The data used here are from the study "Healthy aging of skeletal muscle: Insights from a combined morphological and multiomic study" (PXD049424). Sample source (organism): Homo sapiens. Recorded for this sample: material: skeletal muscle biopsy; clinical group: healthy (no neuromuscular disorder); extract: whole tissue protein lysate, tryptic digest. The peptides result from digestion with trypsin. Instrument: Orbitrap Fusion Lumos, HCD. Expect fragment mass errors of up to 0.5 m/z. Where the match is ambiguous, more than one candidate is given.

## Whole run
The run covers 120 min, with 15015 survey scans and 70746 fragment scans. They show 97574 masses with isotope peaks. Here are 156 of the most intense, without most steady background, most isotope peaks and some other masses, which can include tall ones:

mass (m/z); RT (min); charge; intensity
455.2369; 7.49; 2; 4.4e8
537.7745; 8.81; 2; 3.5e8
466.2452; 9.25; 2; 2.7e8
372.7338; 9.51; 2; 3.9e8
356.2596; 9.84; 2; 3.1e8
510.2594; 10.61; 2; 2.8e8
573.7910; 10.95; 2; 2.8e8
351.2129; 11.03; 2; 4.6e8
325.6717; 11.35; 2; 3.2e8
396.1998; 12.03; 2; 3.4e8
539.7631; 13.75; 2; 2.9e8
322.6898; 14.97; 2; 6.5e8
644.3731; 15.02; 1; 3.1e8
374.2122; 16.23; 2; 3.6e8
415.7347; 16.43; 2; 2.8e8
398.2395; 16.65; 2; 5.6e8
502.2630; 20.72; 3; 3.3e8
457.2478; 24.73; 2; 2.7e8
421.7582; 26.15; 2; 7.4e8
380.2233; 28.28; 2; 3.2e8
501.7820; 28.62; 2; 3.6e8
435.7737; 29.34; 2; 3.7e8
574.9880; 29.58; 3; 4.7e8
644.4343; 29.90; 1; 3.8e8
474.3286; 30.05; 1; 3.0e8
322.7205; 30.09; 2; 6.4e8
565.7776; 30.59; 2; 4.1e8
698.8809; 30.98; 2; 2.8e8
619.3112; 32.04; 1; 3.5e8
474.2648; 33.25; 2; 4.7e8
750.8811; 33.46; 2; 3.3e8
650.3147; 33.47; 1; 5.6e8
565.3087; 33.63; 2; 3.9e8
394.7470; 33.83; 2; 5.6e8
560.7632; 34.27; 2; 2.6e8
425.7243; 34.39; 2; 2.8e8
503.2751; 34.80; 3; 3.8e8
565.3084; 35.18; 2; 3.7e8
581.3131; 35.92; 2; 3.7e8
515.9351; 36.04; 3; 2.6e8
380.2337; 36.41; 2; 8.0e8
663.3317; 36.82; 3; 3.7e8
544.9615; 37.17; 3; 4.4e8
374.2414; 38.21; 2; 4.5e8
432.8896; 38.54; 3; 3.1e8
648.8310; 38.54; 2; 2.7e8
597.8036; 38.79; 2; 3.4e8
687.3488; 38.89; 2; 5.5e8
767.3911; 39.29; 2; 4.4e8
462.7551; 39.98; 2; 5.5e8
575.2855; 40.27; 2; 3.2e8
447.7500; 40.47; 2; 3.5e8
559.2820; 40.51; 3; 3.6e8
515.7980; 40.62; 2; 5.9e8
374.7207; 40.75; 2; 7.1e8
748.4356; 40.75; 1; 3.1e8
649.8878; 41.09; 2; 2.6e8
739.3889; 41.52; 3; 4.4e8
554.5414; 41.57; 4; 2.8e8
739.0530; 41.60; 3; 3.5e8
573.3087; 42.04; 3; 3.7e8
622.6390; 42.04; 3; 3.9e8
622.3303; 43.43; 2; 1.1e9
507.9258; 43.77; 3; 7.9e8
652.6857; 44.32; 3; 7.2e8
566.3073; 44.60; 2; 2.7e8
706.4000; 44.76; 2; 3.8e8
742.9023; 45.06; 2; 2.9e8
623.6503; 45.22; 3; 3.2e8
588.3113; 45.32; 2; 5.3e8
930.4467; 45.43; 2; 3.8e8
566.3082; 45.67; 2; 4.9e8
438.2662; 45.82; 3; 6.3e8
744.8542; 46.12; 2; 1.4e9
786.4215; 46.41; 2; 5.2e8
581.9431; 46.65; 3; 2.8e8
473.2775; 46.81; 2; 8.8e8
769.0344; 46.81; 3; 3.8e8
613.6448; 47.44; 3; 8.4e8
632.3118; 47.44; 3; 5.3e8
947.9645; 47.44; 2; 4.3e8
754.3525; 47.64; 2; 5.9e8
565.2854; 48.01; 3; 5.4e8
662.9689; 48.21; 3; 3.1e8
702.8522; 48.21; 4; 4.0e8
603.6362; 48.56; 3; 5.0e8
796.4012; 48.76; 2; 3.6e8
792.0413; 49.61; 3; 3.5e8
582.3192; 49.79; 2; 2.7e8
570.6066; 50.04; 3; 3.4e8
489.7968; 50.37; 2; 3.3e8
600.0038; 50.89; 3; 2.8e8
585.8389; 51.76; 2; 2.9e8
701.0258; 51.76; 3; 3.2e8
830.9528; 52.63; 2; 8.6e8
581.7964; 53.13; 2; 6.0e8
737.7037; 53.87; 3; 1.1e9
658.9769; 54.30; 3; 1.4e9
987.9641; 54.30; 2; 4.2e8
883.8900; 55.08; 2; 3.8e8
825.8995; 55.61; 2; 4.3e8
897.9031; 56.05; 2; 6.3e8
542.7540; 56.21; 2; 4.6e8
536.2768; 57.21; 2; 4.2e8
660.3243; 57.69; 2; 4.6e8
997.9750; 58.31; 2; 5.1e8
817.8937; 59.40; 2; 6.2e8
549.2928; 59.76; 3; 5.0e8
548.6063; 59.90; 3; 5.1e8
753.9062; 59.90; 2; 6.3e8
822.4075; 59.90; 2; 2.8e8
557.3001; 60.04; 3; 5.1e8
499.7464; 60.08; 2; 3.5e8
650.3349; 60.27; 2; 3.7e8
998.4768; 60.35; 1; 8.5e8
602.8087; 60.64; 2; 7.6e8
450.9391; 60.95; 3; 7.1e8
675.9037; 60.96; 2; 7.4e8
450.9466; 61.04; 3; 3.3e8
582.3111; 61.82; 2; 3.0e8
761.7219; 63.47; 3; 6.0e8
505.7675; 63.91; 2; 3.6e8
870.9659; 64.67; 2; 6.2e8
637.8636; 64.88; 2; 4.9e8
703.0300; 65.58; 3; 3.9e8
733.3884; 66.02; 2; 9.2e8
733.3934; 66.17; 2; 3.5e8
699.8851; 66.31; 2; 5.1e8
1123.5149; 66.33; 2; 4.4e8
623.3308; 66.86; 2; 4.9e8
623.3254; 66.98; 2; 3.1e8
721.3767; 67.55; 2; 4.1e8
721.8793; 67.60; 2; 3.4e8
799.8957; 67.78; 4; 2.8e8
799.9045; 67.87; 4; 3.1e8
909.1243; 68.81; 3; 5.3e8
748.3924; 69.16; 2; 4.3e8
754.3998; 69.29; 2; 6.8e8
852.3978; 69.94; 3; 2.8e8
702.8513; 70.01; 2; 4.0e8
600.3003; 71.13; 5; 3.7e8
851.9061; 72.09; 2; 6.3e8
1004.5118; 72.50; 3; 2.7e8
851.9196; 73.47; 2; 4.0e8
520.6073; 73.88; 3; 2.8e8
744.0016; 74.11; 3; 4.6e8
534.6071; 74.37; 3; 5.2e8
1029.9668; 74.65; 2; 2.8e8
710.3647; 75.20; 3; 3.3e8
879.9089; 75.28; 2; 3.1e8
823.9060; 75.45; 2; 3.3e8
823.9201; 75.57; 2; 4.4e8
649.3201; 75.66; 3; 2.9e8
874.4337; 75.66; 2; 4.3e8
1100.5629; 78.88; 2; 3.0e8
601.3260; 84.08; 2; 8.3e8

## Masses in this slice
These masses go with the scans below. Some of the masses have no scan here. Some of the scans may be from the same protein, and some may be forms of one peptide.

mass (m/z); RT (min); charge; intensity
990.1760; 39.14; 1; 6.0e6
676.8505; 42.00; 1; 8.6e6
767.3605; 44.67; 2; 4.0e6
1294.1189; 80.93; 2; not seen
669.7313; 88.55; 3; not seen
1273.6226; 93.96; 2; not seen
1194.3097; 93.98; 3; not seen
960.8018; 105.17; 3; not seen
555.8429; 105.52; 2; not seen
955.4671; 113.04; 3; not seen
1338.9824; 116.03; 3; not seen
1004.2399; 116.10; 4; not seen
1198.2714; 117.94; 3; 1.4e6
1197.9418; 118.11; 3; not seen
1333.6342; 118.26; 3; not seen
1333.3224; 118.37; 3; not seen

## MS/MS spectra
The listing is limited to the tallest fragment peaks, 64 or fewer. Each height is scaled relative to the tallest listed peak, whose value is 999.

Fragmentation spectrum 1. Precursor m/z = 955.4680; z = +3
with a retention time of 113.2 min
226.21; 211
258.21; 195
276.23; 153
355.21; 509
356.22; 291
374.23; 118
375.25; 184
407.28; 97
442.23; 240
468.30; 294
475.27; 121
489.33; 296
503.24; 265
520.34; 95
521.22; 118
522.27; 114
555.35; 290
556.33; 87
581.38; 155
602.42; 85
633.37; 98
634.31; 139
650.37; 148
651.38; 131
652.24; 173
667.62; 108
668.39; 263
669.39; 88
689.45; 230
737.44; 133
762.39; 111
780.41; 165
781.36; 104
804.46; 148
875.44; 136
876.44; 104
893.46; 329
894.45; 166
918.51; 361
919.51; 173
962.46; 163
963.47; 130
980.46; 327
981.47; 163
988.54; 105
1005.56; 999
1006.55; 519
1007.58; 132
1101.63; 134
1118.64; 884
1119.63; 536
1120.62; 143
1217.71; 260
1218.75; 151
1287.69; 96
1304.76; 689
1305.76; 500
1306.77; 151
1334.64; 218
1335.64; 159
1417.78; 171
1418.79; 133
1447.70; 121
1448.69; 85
What each peak is: y2 = 276.23, y3 = 375.25, y4 = 489.33, y5 = 602.42, y6 = 689.45, y7 = 804.46, y8 = 918.51, y9 = 1005.56, y10 = 1118.64, y11 = 1217.71, y12 = 1304.76, y13 = 1417.78, b3 = 374.23, b4 = 521.22, b5 = 652.24, b6 = 780.41, b7 = 893.46, b8 = 980.46, b11 = 1334.64, b12 = 1447.70, y2-H2O = 258.21, y9-NH3 = 988.54, y10-NH3 = 1101.63, y12-NH3 = 1287.69, b5-H2O = 634.31, b6-H2O = 762.39, b7-H2O = 875.44, b8-H2O = 962.46, b4-H2O or y9++ = 503.24, b6 isotope = 781.36, y8 isotope = 919.51, b8 isotope = 981.47, y9 isotope = 1006.55, y10 isotope = 1119.63, y11 isotope = 1218.75, y12 isotope = 1305.76, b11 isotope = 1335.64, y13 isotope = 1418.79, b12 isotope = 1448.69
Likeliest peptide: EEDFMQLSPQELISVISNDSLNVEK
Est. probability: 0.99
Source protein: Kelch-like protein 41 (KLHL41, O60662)

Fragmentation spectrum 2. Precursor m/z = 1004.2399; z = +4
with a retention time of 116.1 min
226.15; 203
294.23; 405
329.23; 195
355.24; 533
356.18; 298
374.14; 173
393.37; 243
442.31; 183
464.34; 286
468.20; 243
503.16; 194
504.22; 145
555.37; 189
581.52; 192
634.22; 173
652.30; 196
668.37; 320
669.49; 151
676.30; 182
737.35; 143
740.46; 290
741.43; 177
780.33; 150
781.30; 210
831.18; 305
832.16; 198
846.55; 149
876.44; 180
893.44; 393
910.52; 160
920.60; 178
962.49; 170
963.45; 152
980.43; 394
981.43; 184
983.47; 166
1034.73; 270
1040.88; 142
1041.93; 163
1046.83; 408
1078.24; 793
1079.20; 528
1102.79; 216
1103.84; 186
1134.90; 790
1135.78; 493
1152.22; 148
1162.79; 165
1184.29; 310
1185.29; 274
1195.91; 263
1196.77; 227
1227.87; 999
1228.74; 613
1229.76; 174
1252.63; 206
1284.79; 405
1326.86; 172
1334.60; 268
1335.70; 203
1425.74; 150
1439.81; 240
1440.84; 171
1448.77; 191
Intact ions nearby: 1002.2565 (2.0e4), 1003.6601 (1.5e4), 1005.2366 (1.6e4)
Relative to scan 1, the neutral mass is about 1149.55 Da heavier. Recurring here: scan 1's b3, b5, b6, b7, b8 and b11. Moved by the same mass: scan 1's y2 to 1425.74 (y12 here).
What each peak is: y2 = 294.23, y3 = 393.37, y4 = 464.34, y6 = 740.46, y8 = 910.52, y12 = 1425.74, y18++ = 1034.73, y19++ = 1078.24, y20++ = 1134.90, y21++ = 1184.29, y22++ = 1227.87, b3 = 374.14, b5 = 652.30, b6 = 780.33, b7 = 893.44, b8 = 980.43, b11 = 1334.60, b4-H2O = 503.16, b5-H2O = 634.22, b8-H2O = 962.49, b7-NH3 or y15++ = 876.44, y6 isotope = 741.43, b8 isotope = 981.43, b11 isotope = 1335.70
Likeliest peptide: EEDFMQLSPQELISVISNDSLNVEKEEAVFEAVM[Oxidation]K
Est. probability: 0.99
Source protein: Kelch-like protein 41 (KLHL41, O60662)

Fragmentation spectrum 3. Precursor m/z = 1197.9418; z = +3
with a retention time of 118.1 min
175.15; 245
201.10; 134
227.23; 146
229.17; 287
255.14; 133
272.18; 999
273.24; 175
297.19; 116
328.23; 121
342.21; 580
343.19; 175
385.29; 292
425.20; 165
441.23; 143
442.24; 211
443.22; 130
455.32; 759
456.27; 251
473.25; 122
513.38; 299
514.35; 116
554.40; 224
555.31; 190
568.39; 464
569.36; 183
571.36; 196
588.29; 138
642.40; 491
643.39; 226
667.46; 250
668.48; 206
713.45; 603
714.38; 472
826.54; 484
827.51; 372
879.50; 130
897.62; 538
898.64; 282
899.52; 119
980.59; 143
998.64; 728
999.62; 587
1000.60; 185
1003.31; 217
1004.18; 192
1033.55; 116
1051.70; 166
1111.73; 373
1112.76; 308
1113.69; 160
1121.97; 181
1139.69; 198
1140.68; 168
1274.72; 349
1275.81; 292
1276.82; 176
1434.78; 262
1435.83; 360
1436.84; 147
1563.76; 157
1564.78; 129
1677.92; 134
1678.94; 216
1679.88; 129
What each peak is: y1 = 175.15, y2 = 272.18, y3 = 385.29, y4 = 513.38, y5 = 642.40, y6 = 713.45, y7 = 826.54, y8 = 897.62, y9 = 998.64, y10 = 1111.73, y11 = 1274.72, y12 = 1434.78, y13 = 1563.76, y14 = 1677.92, y17++ = 1003.31, b2 = 229.17, b3 = 342.21, b4 = 455.32, b5 = 568.39, b6 = 667.46, b11 = 1139.69, y2-NH3 = 255.14, a2 = 201.10, b8-NH3 or y8-H2O = 879.50, b9-NH3 or y9-H2O = 980.59, y18-H2O++ or b10-NH3 = 1051.70, b4 isotope = 456.27, y4 isotope = 514.35, b5 isotope = 569.36, y5 isotope = 643.39, y8 isotope = 898.64, y9 isotope = 999.62, y10 isotope = 1112.76, b11 isotope = 1140.68, y11 isotope = 1275.81, y13 isotope = 1564.78
Likeliest peptide: DLILLVNDTAAVAYDPTENEC[Carbamidomethyl]YLTALAEQIPR
Est. probability: 0.90
Source protein: Kelch-like protein 41 (KLHL41, O60662)

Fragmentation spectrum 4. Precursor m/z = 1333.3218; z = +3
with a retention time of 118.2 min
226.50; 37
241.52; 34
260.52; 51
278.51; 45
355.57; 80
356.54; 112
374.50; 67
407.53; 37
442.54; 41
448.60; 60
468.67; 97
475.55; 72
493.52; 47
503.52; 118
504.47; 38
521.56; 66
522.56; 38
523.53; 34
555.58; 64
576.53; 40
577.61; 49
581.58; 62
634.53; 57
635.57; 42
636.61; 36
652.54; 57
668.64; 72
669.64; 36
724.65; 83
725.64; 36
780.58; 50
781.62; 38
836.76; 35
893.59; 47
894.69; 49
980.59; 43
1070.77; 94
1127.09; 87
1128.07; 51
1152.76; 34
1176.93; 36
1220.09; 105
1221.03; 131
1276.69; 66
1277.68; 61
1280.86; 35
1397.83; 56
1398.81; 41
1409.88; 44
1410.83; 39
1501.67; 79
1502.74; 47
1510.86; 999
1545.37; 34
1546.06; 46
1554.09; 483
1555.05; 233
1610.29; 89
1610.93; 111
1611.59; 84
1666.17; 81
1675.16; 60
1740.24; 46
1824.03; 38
Relative to scan 2, this peptide measures about 15.99 Da lighter. Shared peaks include scan 2's b3, b5, b6, b7 and b8. Shifted by that mass: scan 2's y2 to 278.51, y4 to 448.60, y6 to 724.65, y8 to 894.69, y12 to 1409.88.
What each peak is: y2 = 278.51, y4 = 448.60, y5 = 577.61, y6 = 724.65, y8 = 894.69, y10 = 1152.76, y11 = 1280.86, y12 = 1409.88, y22++ = 1220.09, y29++ = 1610.29, b3 = 374.50, b4 = 521.56, b5 = 652.54, b6 = 780.58, b7 = 893.59, b8 = 980.59, b3-H2O = 356.54, b4-H2O = 503.52, b5-H2O = 634.53, a4 = 493.52, b4-H2O isotope = 504.47, y6 isotope = 725.64, y12 isotope = 1410.83
Likeliest peptide: EEDFMQLSPQELISVISNDSLNVEKEEAVFEAVMK
Est. probability: 0.90
Source protein: Kelch-like protein 41 (KLHL41, O60662)

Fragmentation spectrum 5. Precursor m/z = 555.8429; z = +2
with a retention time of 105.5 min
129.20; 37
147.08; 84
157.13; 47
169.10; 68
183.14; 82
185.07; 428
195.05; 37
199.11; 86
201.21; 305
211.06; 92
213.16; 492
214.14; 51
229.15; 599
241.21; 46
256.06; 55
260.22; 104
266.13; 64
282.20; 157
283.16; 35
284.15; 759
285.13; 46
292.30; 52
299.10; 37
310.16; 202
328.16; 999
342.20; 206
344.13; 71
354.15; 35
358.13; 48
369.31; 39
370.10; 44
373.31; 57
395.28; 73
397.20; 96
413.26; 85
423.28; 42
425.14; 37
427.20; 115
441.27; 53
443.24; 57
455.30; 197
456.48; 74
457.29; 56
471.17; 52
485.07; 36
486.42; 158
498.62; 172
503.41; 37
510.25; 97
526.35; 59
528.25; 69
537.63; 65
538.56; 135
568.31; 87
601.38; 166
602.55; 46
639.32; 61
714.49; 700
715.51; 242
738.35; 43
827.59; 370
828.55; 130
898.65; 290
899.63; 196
What each peak is: y1 = 147.08, y2 = 260.22, y3 = 373.31, y4 = 486.42, y5 = 601.38, y6 = 714.49, y7 = 827.59, y8 = 898.65, y9++ = 498.62, b2 = 213.16, b3 = 284.15, b4 = 397.20, b5 = 510.25, b7 = 738.35, y1-H2O = 129.20, b2-H2O = 195.05, b3-H2O = 266.13, a2 = 185.07, a3 = 256.06, a4 = 369.31, y5 isotope = 602.55, y6 isotope = 715.51, y7 isotope = 828.55, y8 isotope = 899.63
Likeliest peptide: DPAILDLIIK
Est. probability: 0.99
Source protein: Kelch-like protein 41 (KLHL41, O60662)

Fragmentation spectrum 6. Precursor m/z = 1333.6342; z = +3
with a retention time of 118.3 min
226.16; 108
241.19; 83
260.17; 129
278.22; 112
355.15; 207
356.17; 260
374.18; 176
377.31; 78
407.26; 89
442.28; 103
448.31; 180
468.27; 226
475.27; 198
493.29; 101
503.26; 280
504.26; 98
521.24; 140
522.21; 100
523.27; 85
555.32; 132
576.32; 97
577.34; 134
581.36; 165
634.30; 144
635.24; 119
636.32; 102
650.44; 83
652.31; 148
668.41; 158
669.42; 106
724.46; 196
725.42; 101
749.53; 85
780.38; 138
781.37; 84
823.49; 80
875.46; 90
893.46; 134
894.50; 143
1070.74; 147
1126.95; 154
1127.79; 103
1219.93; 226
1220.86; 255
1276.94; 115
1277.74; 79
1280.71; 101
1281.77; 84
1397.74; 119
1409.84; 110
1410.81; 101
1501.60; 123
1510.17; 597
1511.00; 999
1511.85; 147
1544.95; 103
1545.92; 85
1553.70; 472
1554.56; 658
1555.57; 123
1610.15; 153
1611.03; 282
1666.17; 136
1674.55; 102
What each peak is: y2 = 278.22, y3 = 377.31, y4 = 448.31, y5 = 577.34, y6 = 724.46, y7 = 823.49, y8 = 894.50, y11 = 1280.71, y12 = 1409.84, y19++ = 1070.74, y23++ = 1276.94, y25++ = 1397.74, y27++ = 1510.17, y30++ = 1674.55, b3 = 374.18, b4 = 521.24, b5 = 652.31, b6 = 780.38, b7 = 893.46, y2-H2O = 260.17, b2-H2O = 241.19, b3-H2O = 356.17, b4-H2O = 503.26, b5-H2O = 634.30, b7-H2O = 875.46, a4 = 493.29, y28++ or b27++ = 1553.70, b4-H2O isotope = 504.26, y6 isotope = 725.42, b6 isotope = 781.37, y11 isotope = 1281.77, y12 isotope = 1410.81
Likeliest peptide: EEDFMQLSPQELISVISN[Deamidated]DSLNVEKEEAVFEAVMK
Est. probability: 0.40
Runners-up: EEDFMQLSPQELISVISNDSLN[Deamidated]VEKEEAVFEAVMK (prob. 0.40); another sequence or form (prob. 0.20)
Source protein: Kelch-like protein 41 (KLHL41, O60662)

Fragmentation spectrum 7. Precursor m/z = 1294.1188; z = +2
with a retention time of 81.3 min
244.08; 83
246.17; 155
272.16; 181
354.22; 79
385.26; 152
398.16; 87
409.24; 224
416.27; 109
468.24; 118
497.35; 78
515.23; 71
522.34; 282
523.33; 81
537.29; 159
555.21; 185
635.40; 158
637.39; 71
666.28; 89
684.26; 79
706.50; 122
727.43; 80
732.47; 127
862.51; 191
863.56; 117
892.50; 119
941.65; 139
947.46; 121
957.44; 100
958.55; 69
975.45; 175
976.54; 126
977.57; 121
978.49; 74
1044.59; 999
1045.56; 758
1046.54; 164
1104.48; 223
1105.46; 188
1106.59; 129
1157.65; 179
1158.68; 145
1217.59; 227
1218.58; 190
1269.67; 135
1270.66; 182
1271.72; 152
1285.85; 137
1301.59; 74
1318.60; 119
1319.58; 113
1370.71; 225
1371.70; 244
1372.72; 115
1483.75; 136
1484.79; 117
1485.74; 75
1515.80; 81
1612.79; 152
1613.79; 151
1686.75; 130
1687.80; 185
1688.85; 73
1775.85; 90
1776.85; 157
What each peak is: y2 = 272.16, y3 = 385.26, y6 = 727.43, y8 = 947.46, y9 = 1044.59, y10 = 1157.65, y11 = 1270.66, y15 = 1686.75, b5 = 416.27, b6 = 515.23, b11 = 957.44, y12-H2O++ = 684.26, y14-NH3 = 1612.79, b5-H2O = 398.16, b6-H2O = 497.35, b11 isotope = 958.55, y9 isotope = 1045.56, y10 isotope = 1158.68, y11 isotope = 1271.72, y14-NH3 isotope = 1613.79
Likeliest peptide: TGAGEVNGDVGDEDLLPGYLNDIPR selected as M+1
Est. probability: 0.40
Runners-up: TGAGEVN[Deamidated]GDVGDEDLLPGYLNDIPR (prob. 0.30); another sequence or form (prob. 0.30)
Source protein: Kelch-like protein 41 (KLHL41, O60662), if the peptide is right

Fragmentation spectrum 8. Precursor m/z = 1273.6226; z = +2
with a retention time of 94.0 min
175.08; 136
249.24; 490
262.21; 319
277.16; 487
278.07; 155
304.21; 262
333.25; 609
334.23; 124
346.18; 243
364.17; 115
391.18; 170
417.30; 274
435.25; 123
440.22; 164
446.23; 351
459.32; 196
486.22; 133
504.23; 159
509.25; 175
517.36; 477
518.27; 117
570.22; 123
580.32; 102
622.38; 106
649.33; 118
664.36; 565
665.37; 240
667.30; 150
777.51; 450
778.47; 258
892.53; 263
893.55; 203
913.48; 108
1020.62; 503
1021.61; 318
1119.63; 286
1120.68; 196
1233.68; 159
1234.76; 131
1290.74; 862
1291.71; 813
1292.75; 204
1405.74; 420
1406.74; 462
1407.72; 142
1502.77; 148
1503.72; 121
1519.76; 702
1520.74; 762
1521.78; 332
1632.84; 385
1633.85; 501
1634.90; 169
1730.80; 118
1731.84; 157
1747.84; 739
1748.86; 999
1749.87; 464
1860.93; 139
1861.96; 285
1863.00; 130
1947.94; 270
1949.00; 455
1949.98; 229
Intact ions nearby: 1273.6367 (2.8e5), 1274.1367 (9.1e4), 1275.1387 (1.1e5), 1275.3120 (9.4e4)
What each peak is: y1 = 175.08, y2 = 262.21, y3 = 333.25, y4 = 446.23, y5 = 517.36, y6 = 664.36, y7 = 777.51, y8 = 892.53, y9 = 1020.62, y10 = 1119.63, y11 = 1233.68, y12 = 1290.74, y13 = 1405.74, y14 = 1520.74, y15 = 1633.85, y16 = 1748.86, y17 = 1861.96, y18 = 1949.00, b2 = 277.16, b3 = 440.22, b8 = 913.48, y14-H2O = 1502.77, y16-H2O = 1730.80, y16-NH3 = 1731.84, b4-H2O = 509.25, b5-H2O = 580.32, b6-H2O = 667.30, a2 = 249.24, y5 isotope = 518.27, y6 isotope = 665.37, y7 isotope = 778.47, y9 isotope = 1021.61, y10 isotope = 1120.68, y11 isotope = 1234.76, y12 isotope = 1291.71, y13 isotope = 1406.74, y14 isotope = 1521.78, y15 isotope = 1634.90, y16 isotope = 1749.87, y17 isotope = 1863.00, y18 isotope = 1949.98
Likeliest peptide: YLYSASIDLN[Deamidated]DGNVQDIFALASR
Est. probability: 0.60
Runners-up: YLYSASIDLNDGN[Deamidated]VQDIFALASR (prob. 0.25); YLYSASIDLNDGNVQ[Deamidated]DIFALASR (prob. 0.05)
Source protein: Kelch-like protein 41 (KLHL41, O60662)

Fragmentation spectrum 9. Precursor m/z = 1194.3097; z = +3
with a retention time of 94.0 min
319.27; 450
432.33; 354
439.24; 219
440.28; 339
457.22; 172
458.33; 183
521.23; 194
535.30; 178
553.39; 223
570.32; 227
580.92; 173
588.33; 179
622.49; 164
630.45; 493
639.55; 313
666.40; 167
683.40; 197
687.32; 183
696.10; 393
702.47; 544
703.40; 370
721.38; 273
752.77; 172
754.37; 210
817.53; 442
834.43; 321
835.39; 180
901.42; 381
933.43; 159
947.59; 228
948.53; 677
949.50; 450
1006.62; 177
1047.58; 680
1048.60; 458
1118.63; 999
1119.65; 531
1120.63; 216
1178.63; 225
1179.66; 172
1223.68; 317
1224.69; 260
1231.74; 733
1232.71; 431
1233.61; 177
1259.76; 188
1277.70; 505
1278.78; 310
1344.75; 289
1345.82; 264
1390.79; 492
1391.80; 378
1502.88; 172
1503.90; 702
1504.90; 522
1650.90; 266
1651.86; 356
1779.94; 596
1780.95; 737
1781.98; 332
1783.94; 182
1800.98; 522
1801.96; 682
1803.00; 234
What each peak is: y3 = 319.27, y4 = 432.33, y7 = 702.47, y8 = 817.53, y9 = 948.53, y10 = 1047.58, y11 = 1118.63, y12 = 1231.74, y13 = 1344.75, y15 = 1502.88, y18 = 1800.98, y18++ = 901.42, y27+++ = 947.59, b5 = 458.33, b10 = 1006.62, b12 = 1178.63, b13 = 1277.70, b13++ = 639.55, b14 = 1390.79, b14++ = 696.10, b15 = 1503.90, b15++ = 752.77, b16 = 1650.90, b17 = 1779.94, y18-NH3 = 1783.94, b13-H2O = 1259.76, y9 isotope = 949.50, y10 isotope = 1048.60, y11 isotope = 1119.65, b12 isotope = 1179.66, y12 isotope = 1232.71, b13 isotope = 1278.78, y13 isotope = 1345.82, b14 isotope = 1391.80, b15 isotope = 1504.90, b17 isotope = 1780.95, y18 isotope = 1801.96
Likeliest peptide: GITSVVPSHQATVLLFEPSNGTLLAVMDGNVITAK selected as M+1
Est. probability: 0.45
Runners-up: GITSVVPSHQATVLLFEPSN[Deamidated]GTLLAVMDGNVITAK (prob. 0.40)
Source protein: Ketimine reductase mu-crystallin (CRYM, Q14894)

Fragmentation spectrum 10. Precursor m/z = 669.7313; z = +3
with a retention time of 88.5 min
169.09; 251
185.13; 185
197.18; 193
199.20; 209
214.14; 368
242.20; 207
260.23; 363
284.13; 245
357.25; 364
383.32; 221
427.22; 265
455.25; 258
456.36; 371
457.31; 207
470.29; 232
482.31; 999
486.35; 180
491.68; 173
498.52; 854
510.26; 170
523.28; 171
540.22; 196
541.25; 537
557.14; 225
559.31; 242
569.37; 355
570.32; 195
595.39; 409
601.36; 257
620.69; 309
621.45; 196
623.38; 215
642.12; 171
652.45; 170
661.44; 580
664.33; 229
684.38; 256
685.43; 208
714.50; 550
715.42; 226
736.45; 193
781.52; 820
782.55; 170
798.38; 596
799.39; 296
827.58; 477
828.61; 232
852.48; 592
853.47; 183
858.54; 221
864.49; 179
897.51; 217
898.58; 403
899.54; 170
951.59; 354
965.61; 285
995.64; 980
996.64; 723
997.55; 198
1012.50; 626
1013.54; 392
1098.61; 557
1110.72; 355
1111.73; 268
Against scan 5, the neutral mass is about 896.50 Da heavier. The peaks in common include that scan's y2, y4, y5, y6, y7, y8 and y9++.
What each peak is: y2 = 260.23, y4 = 486.35, y5 = 601.36, y6 = 714.50, y7 = 827.58, y8 = 898.58, y9 = 995.64, y9++ = 498.52, y10 = 1110.72, b3 = 357.25, b4 = 456.36, b5 = 569.37, b6 = 684.38, b7 = 798.38, b8 = 897.51, b9 = 1012.50, y2-H2O = 242.20, y6 isotope = 715.42, b7 isotope = 799.39, y7 isotope = 828.61, y8 isotope = 899.54, y9 isotope = 996.64, b9 isotope = 1013.54, y10 isotope = 1111.73
Likeliest peptide: KEVVLDNVDPAILDLIIK
Est. probability: 0.99
Source protein: Kelch-like protein 41 (KLHL41, O60662)

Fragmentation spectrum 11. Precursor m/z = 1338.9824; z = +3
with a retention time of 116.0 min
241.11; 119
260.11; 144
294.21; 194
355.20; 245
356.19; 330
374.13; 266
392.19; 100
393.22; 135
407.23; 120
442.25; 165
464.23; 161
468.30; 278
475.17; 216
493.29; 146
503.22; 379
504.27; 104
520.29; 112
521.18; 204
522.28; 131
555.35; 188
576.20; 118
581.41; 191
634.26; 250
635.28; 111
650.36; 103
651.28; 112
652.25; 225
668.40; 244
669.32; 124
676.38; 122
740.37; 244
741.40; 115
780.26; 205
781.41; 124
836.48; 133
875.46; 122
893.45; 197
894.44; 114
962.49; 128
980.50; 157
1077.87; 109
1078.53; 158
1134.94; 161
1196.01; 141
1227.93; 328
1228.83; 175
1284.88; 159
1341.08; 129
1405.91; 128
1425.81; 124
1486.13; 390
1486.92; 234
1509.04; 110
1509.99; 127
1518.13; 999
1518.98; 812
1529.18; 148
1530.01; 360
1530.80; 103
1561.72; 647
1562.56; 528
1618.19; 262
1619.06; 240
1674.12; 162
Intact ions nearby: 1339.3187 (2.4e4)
Relative to scan 2, this peptide measures about 0.99 Da heavier. Recurring here: that scan's y2, y3, y4, y6, y12, y19++, y20++ and y22++.
What each peak is: y2 = 294.21, y3 = 393.22, y4 = 464.23, y6 = 740.37, y9++ = 520.29, y12 = 1425.81, y19++ = 1078.53, y20++ = 1134.94, y22++ = 1227.93, y23++ = 1284.88, y24++ = 1341.08, y25++ = 1405.91, y27++ = 1518.13, y28++ = 1561.72, y29++ = 1618.19, b3 = 374.13, b4 = 521.18, b5 = 652.25, b6 = 780.26, b2-H2O = 241.11, b3-H2O = 356.19, b4-H2O = 503.22, b5-H2O = 634.26, b7-H2O = 875.46, b8-H2O = 962.49, b7 or y8-NH3 = 893.45, b8 or y26+++ = 980.50, b4-H2O isotope = 504.27, b5-H2O isotope = 635.28, y6 isotope = 741.40, b6 isotope = 781.41
Likeliest peptide: EEDFMQLSPQELISVISN[Deamidated]DSLNVEKEEAVFEAVM[Oxidation]K
Est. probability: 0.50
Runners-up: EEDFMQLSPQELISVISNDSLN[Deamidated]VEKEEAVFEAVM[Oxidation]K (prob. 0.45)
Source protein: Kelch-like protein 41 (KLHL41, O60662)

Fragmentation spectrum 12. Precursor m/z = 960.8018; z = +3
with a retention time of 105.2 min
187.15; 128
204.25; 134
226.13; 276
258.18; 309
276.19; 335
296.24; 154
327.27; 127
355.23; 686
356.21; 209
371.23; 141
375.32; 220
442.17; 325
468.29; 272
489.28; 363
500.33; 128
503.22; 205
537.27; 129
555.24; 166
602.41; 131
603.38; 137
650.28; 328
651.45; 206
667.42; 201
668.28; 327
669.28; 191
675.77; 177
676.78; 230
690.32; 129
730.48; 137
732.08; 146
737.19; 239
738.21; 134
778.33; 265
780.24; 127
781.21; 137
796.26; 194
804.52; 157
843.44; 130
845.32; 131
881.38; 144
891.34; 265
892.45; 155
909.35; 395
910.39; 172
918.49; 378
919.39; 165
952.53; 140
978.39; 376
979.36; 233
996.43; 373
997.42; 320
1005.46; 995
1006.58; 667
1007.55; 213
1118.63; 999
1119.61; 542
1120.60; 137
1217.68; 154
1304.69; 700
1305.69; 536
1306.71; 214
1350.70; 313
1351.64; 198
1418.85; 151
Against scan 1, this peptide measures about 16.00 Da heavier. The peaks in common include scan 1's y4, y5, y7, y8, y9, y10, y11 and y12. Shifted by that mass: scan 1's b5 to 668.28, b6 to 796.26, b7 to 909.35, b8 to 996.43, b11 to 1350.70.
What each peak is: y2 = 276.19, y3 = 375.32, y4 = 489.28, y5 = 602.41, y7 = 804.52, y8 = 918.49, y9 = 1005.46, y10 = 1118.63, y11 = 1217.68, y12 = 1304.69, b5 = 668.28, b6 = 796.26, b7 = 909.35, b8 = 996.43, b11 = 1350.70, y2-H2O = 258.18, b4-H2O = 503.22, b5-H2O = 650.28, b6-H2O = 778.33, b7-H2O = 891.34, b8-H2O = 978.39, a7 = 881.38, b7-H2O isotope = 892.45, b7 isotope = 910.39, y8 isotope = 919.39, y9 isotope = 1006.58, y10 isotope = 1119.61, y12 isotope = 1305.69, b11 isotope = 1351.64
Likeliest peptide: EEDFM[Oxidation]QLSPQELISVISNDSLNVEK
Est. probability: 0.99
Source protein: Kelch-like protein 41 (KLHL41, O60662)

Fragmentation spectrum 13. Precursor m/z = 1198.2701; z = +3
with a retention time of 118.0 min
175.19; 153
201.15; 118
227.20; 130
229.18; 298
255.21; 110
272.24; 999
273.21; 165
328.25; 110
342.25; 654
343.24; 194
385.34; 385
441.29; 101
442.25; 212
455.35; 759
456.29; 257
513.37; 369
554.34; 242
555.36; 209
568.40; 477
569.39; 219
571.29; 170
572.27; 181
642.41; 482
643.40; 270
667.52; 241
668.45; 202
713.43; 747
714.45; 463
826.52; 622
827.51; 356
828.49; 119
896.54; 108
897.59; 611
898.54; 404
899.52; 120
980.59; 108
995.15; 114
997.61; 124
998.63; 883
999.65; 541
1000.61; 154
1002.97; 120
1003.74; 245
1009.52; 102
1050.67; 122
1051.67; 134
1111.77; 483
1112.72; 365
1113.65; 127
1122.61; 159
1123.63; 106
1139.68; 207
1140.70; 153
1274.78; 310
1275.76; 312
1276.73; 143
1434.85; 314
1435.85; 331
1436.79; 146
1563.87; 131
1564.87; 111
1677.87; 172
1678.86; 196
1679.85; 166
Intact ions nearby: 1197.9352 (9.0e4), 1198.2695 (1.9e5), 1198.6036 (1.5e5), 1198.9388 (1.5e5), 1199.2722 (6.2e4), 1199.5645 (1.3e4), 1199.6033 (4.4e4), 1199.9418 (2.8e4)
What each peak is: y1 = 175.19, y2 = 272.24, y3 = 385.34, y4 = 513.37, y5 = 642.41, y6 = 713.43, y7 = 826.52, y8 = 897.59, y9 = 998.63, y10 = 1111.77, y11 = 1274.78, y12 = 1434.85, y13 = 1563.87, y14 = 1677.87, y17++ = 1002.97, b2 = 229.18, b3 = 342.25, b4 = 455.35, b5 = 568.40, b6 = 667.52, b8 = 896.54, b9 = 997.61, b11 = 1139.68, y2-NH3 = 255.21, b10-H2O = 1050.67, b11-NH3 = 1122.61, a2 = 201.15, b9-NH3 or y9-H2O = 980.59, b10-NH3 or y18-H2O++ = 1051.67, b4 isotope = 456.29, b5 isotope = 569.39, y7 isotope = 827.51, y8 isotope = 898.54, y9 isotope = 999.65, y10 isotope = 1112.72, b11-NH3 isotope = 1123.63, b11 isotope = 1140.70, y11 isotope = 1275.76, y12 isotope = 1435.85, y13 isotope = 1564.87, y14 isotope = 1678.86
Likeliest peptide: DLILLVNDTAAVAYDPTENEC[Carbamidomethyl]YLTALAEQIPR selected as M+1
Est. probability: 0.85
Runners-up: another sequence or form (prob. 0.15)
Source protein: Kelch-like protein 41 (KLHL41, O60662)

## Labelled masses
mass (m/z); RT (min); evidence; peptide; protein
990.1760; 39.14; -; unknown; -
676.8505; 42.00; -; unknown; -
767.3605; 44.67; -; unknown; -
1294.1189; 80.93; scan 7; TGAGEVNGDVGDEDLLPGYLNDIPR selected as M+1 (only a guess); KLHL41, if the peptide is right
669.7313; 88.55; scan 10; KEVVLDNVDPAILDLIIK; KLHL41
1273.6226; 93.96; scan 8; YLYSASIDLN[Deamidated]DGNVQDIFALASR (site uncertain); KLHL41
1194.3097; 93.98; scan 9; GITSVVPSHQATVLLFEPSNGTLLAVMDGNVITAK selected as M+1 (modification uncertain); CRYM
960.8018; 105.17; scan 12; EEDFM[Oxidation]QLSPQELISVISNDSLNVEK; KLHL41
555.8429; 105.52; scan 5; DPAILDLIIK; KLHL41
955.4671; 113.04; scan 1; EEDFMQLSPQELISVISNDSLNVEK; KLHL41
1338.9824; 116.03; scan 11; EEDFMQLSPQELISVISN[Deamidated]DSLNVEKEEAVFEAVM[Oxidation]K (site uncertain); KLHL41
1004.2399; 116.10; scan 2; EEDFMQLSPQELISVISNDSLNVEKEEAVFEAVM[Oxidation]K; KLHL41
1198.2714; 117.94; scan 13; DLILLVNDTAAVAYDPTENEC[Carbamidomethyl]YLTALAEQIPR selected as M+1; KLHL41
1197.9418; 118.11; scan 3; DLILLVNDTAAVAYDPTENEC[Carbamidomethyl]YLTALAEQIPR; KLHL41
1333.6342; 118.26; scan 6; EEDFMQLSPQELISVISN[Deamidated]DSLNVEKEEAVFEAVMK (site uncertain); KLHL41
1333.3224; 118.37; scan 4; EEDFMQLSPQELISVISNDSLNVEKEEAVFEAVMK; KLHL41

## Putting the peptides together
- Scans 1, 2, 3, 4, 5, 6, 8, 10, 11, 12 and 13: 6 peptides of Kelch-like protein 41 (KLHL41, O60662). These scans cover residues 72-112, 168-202 and 304-335 of its 606 residues. Scan 7 may belong here too.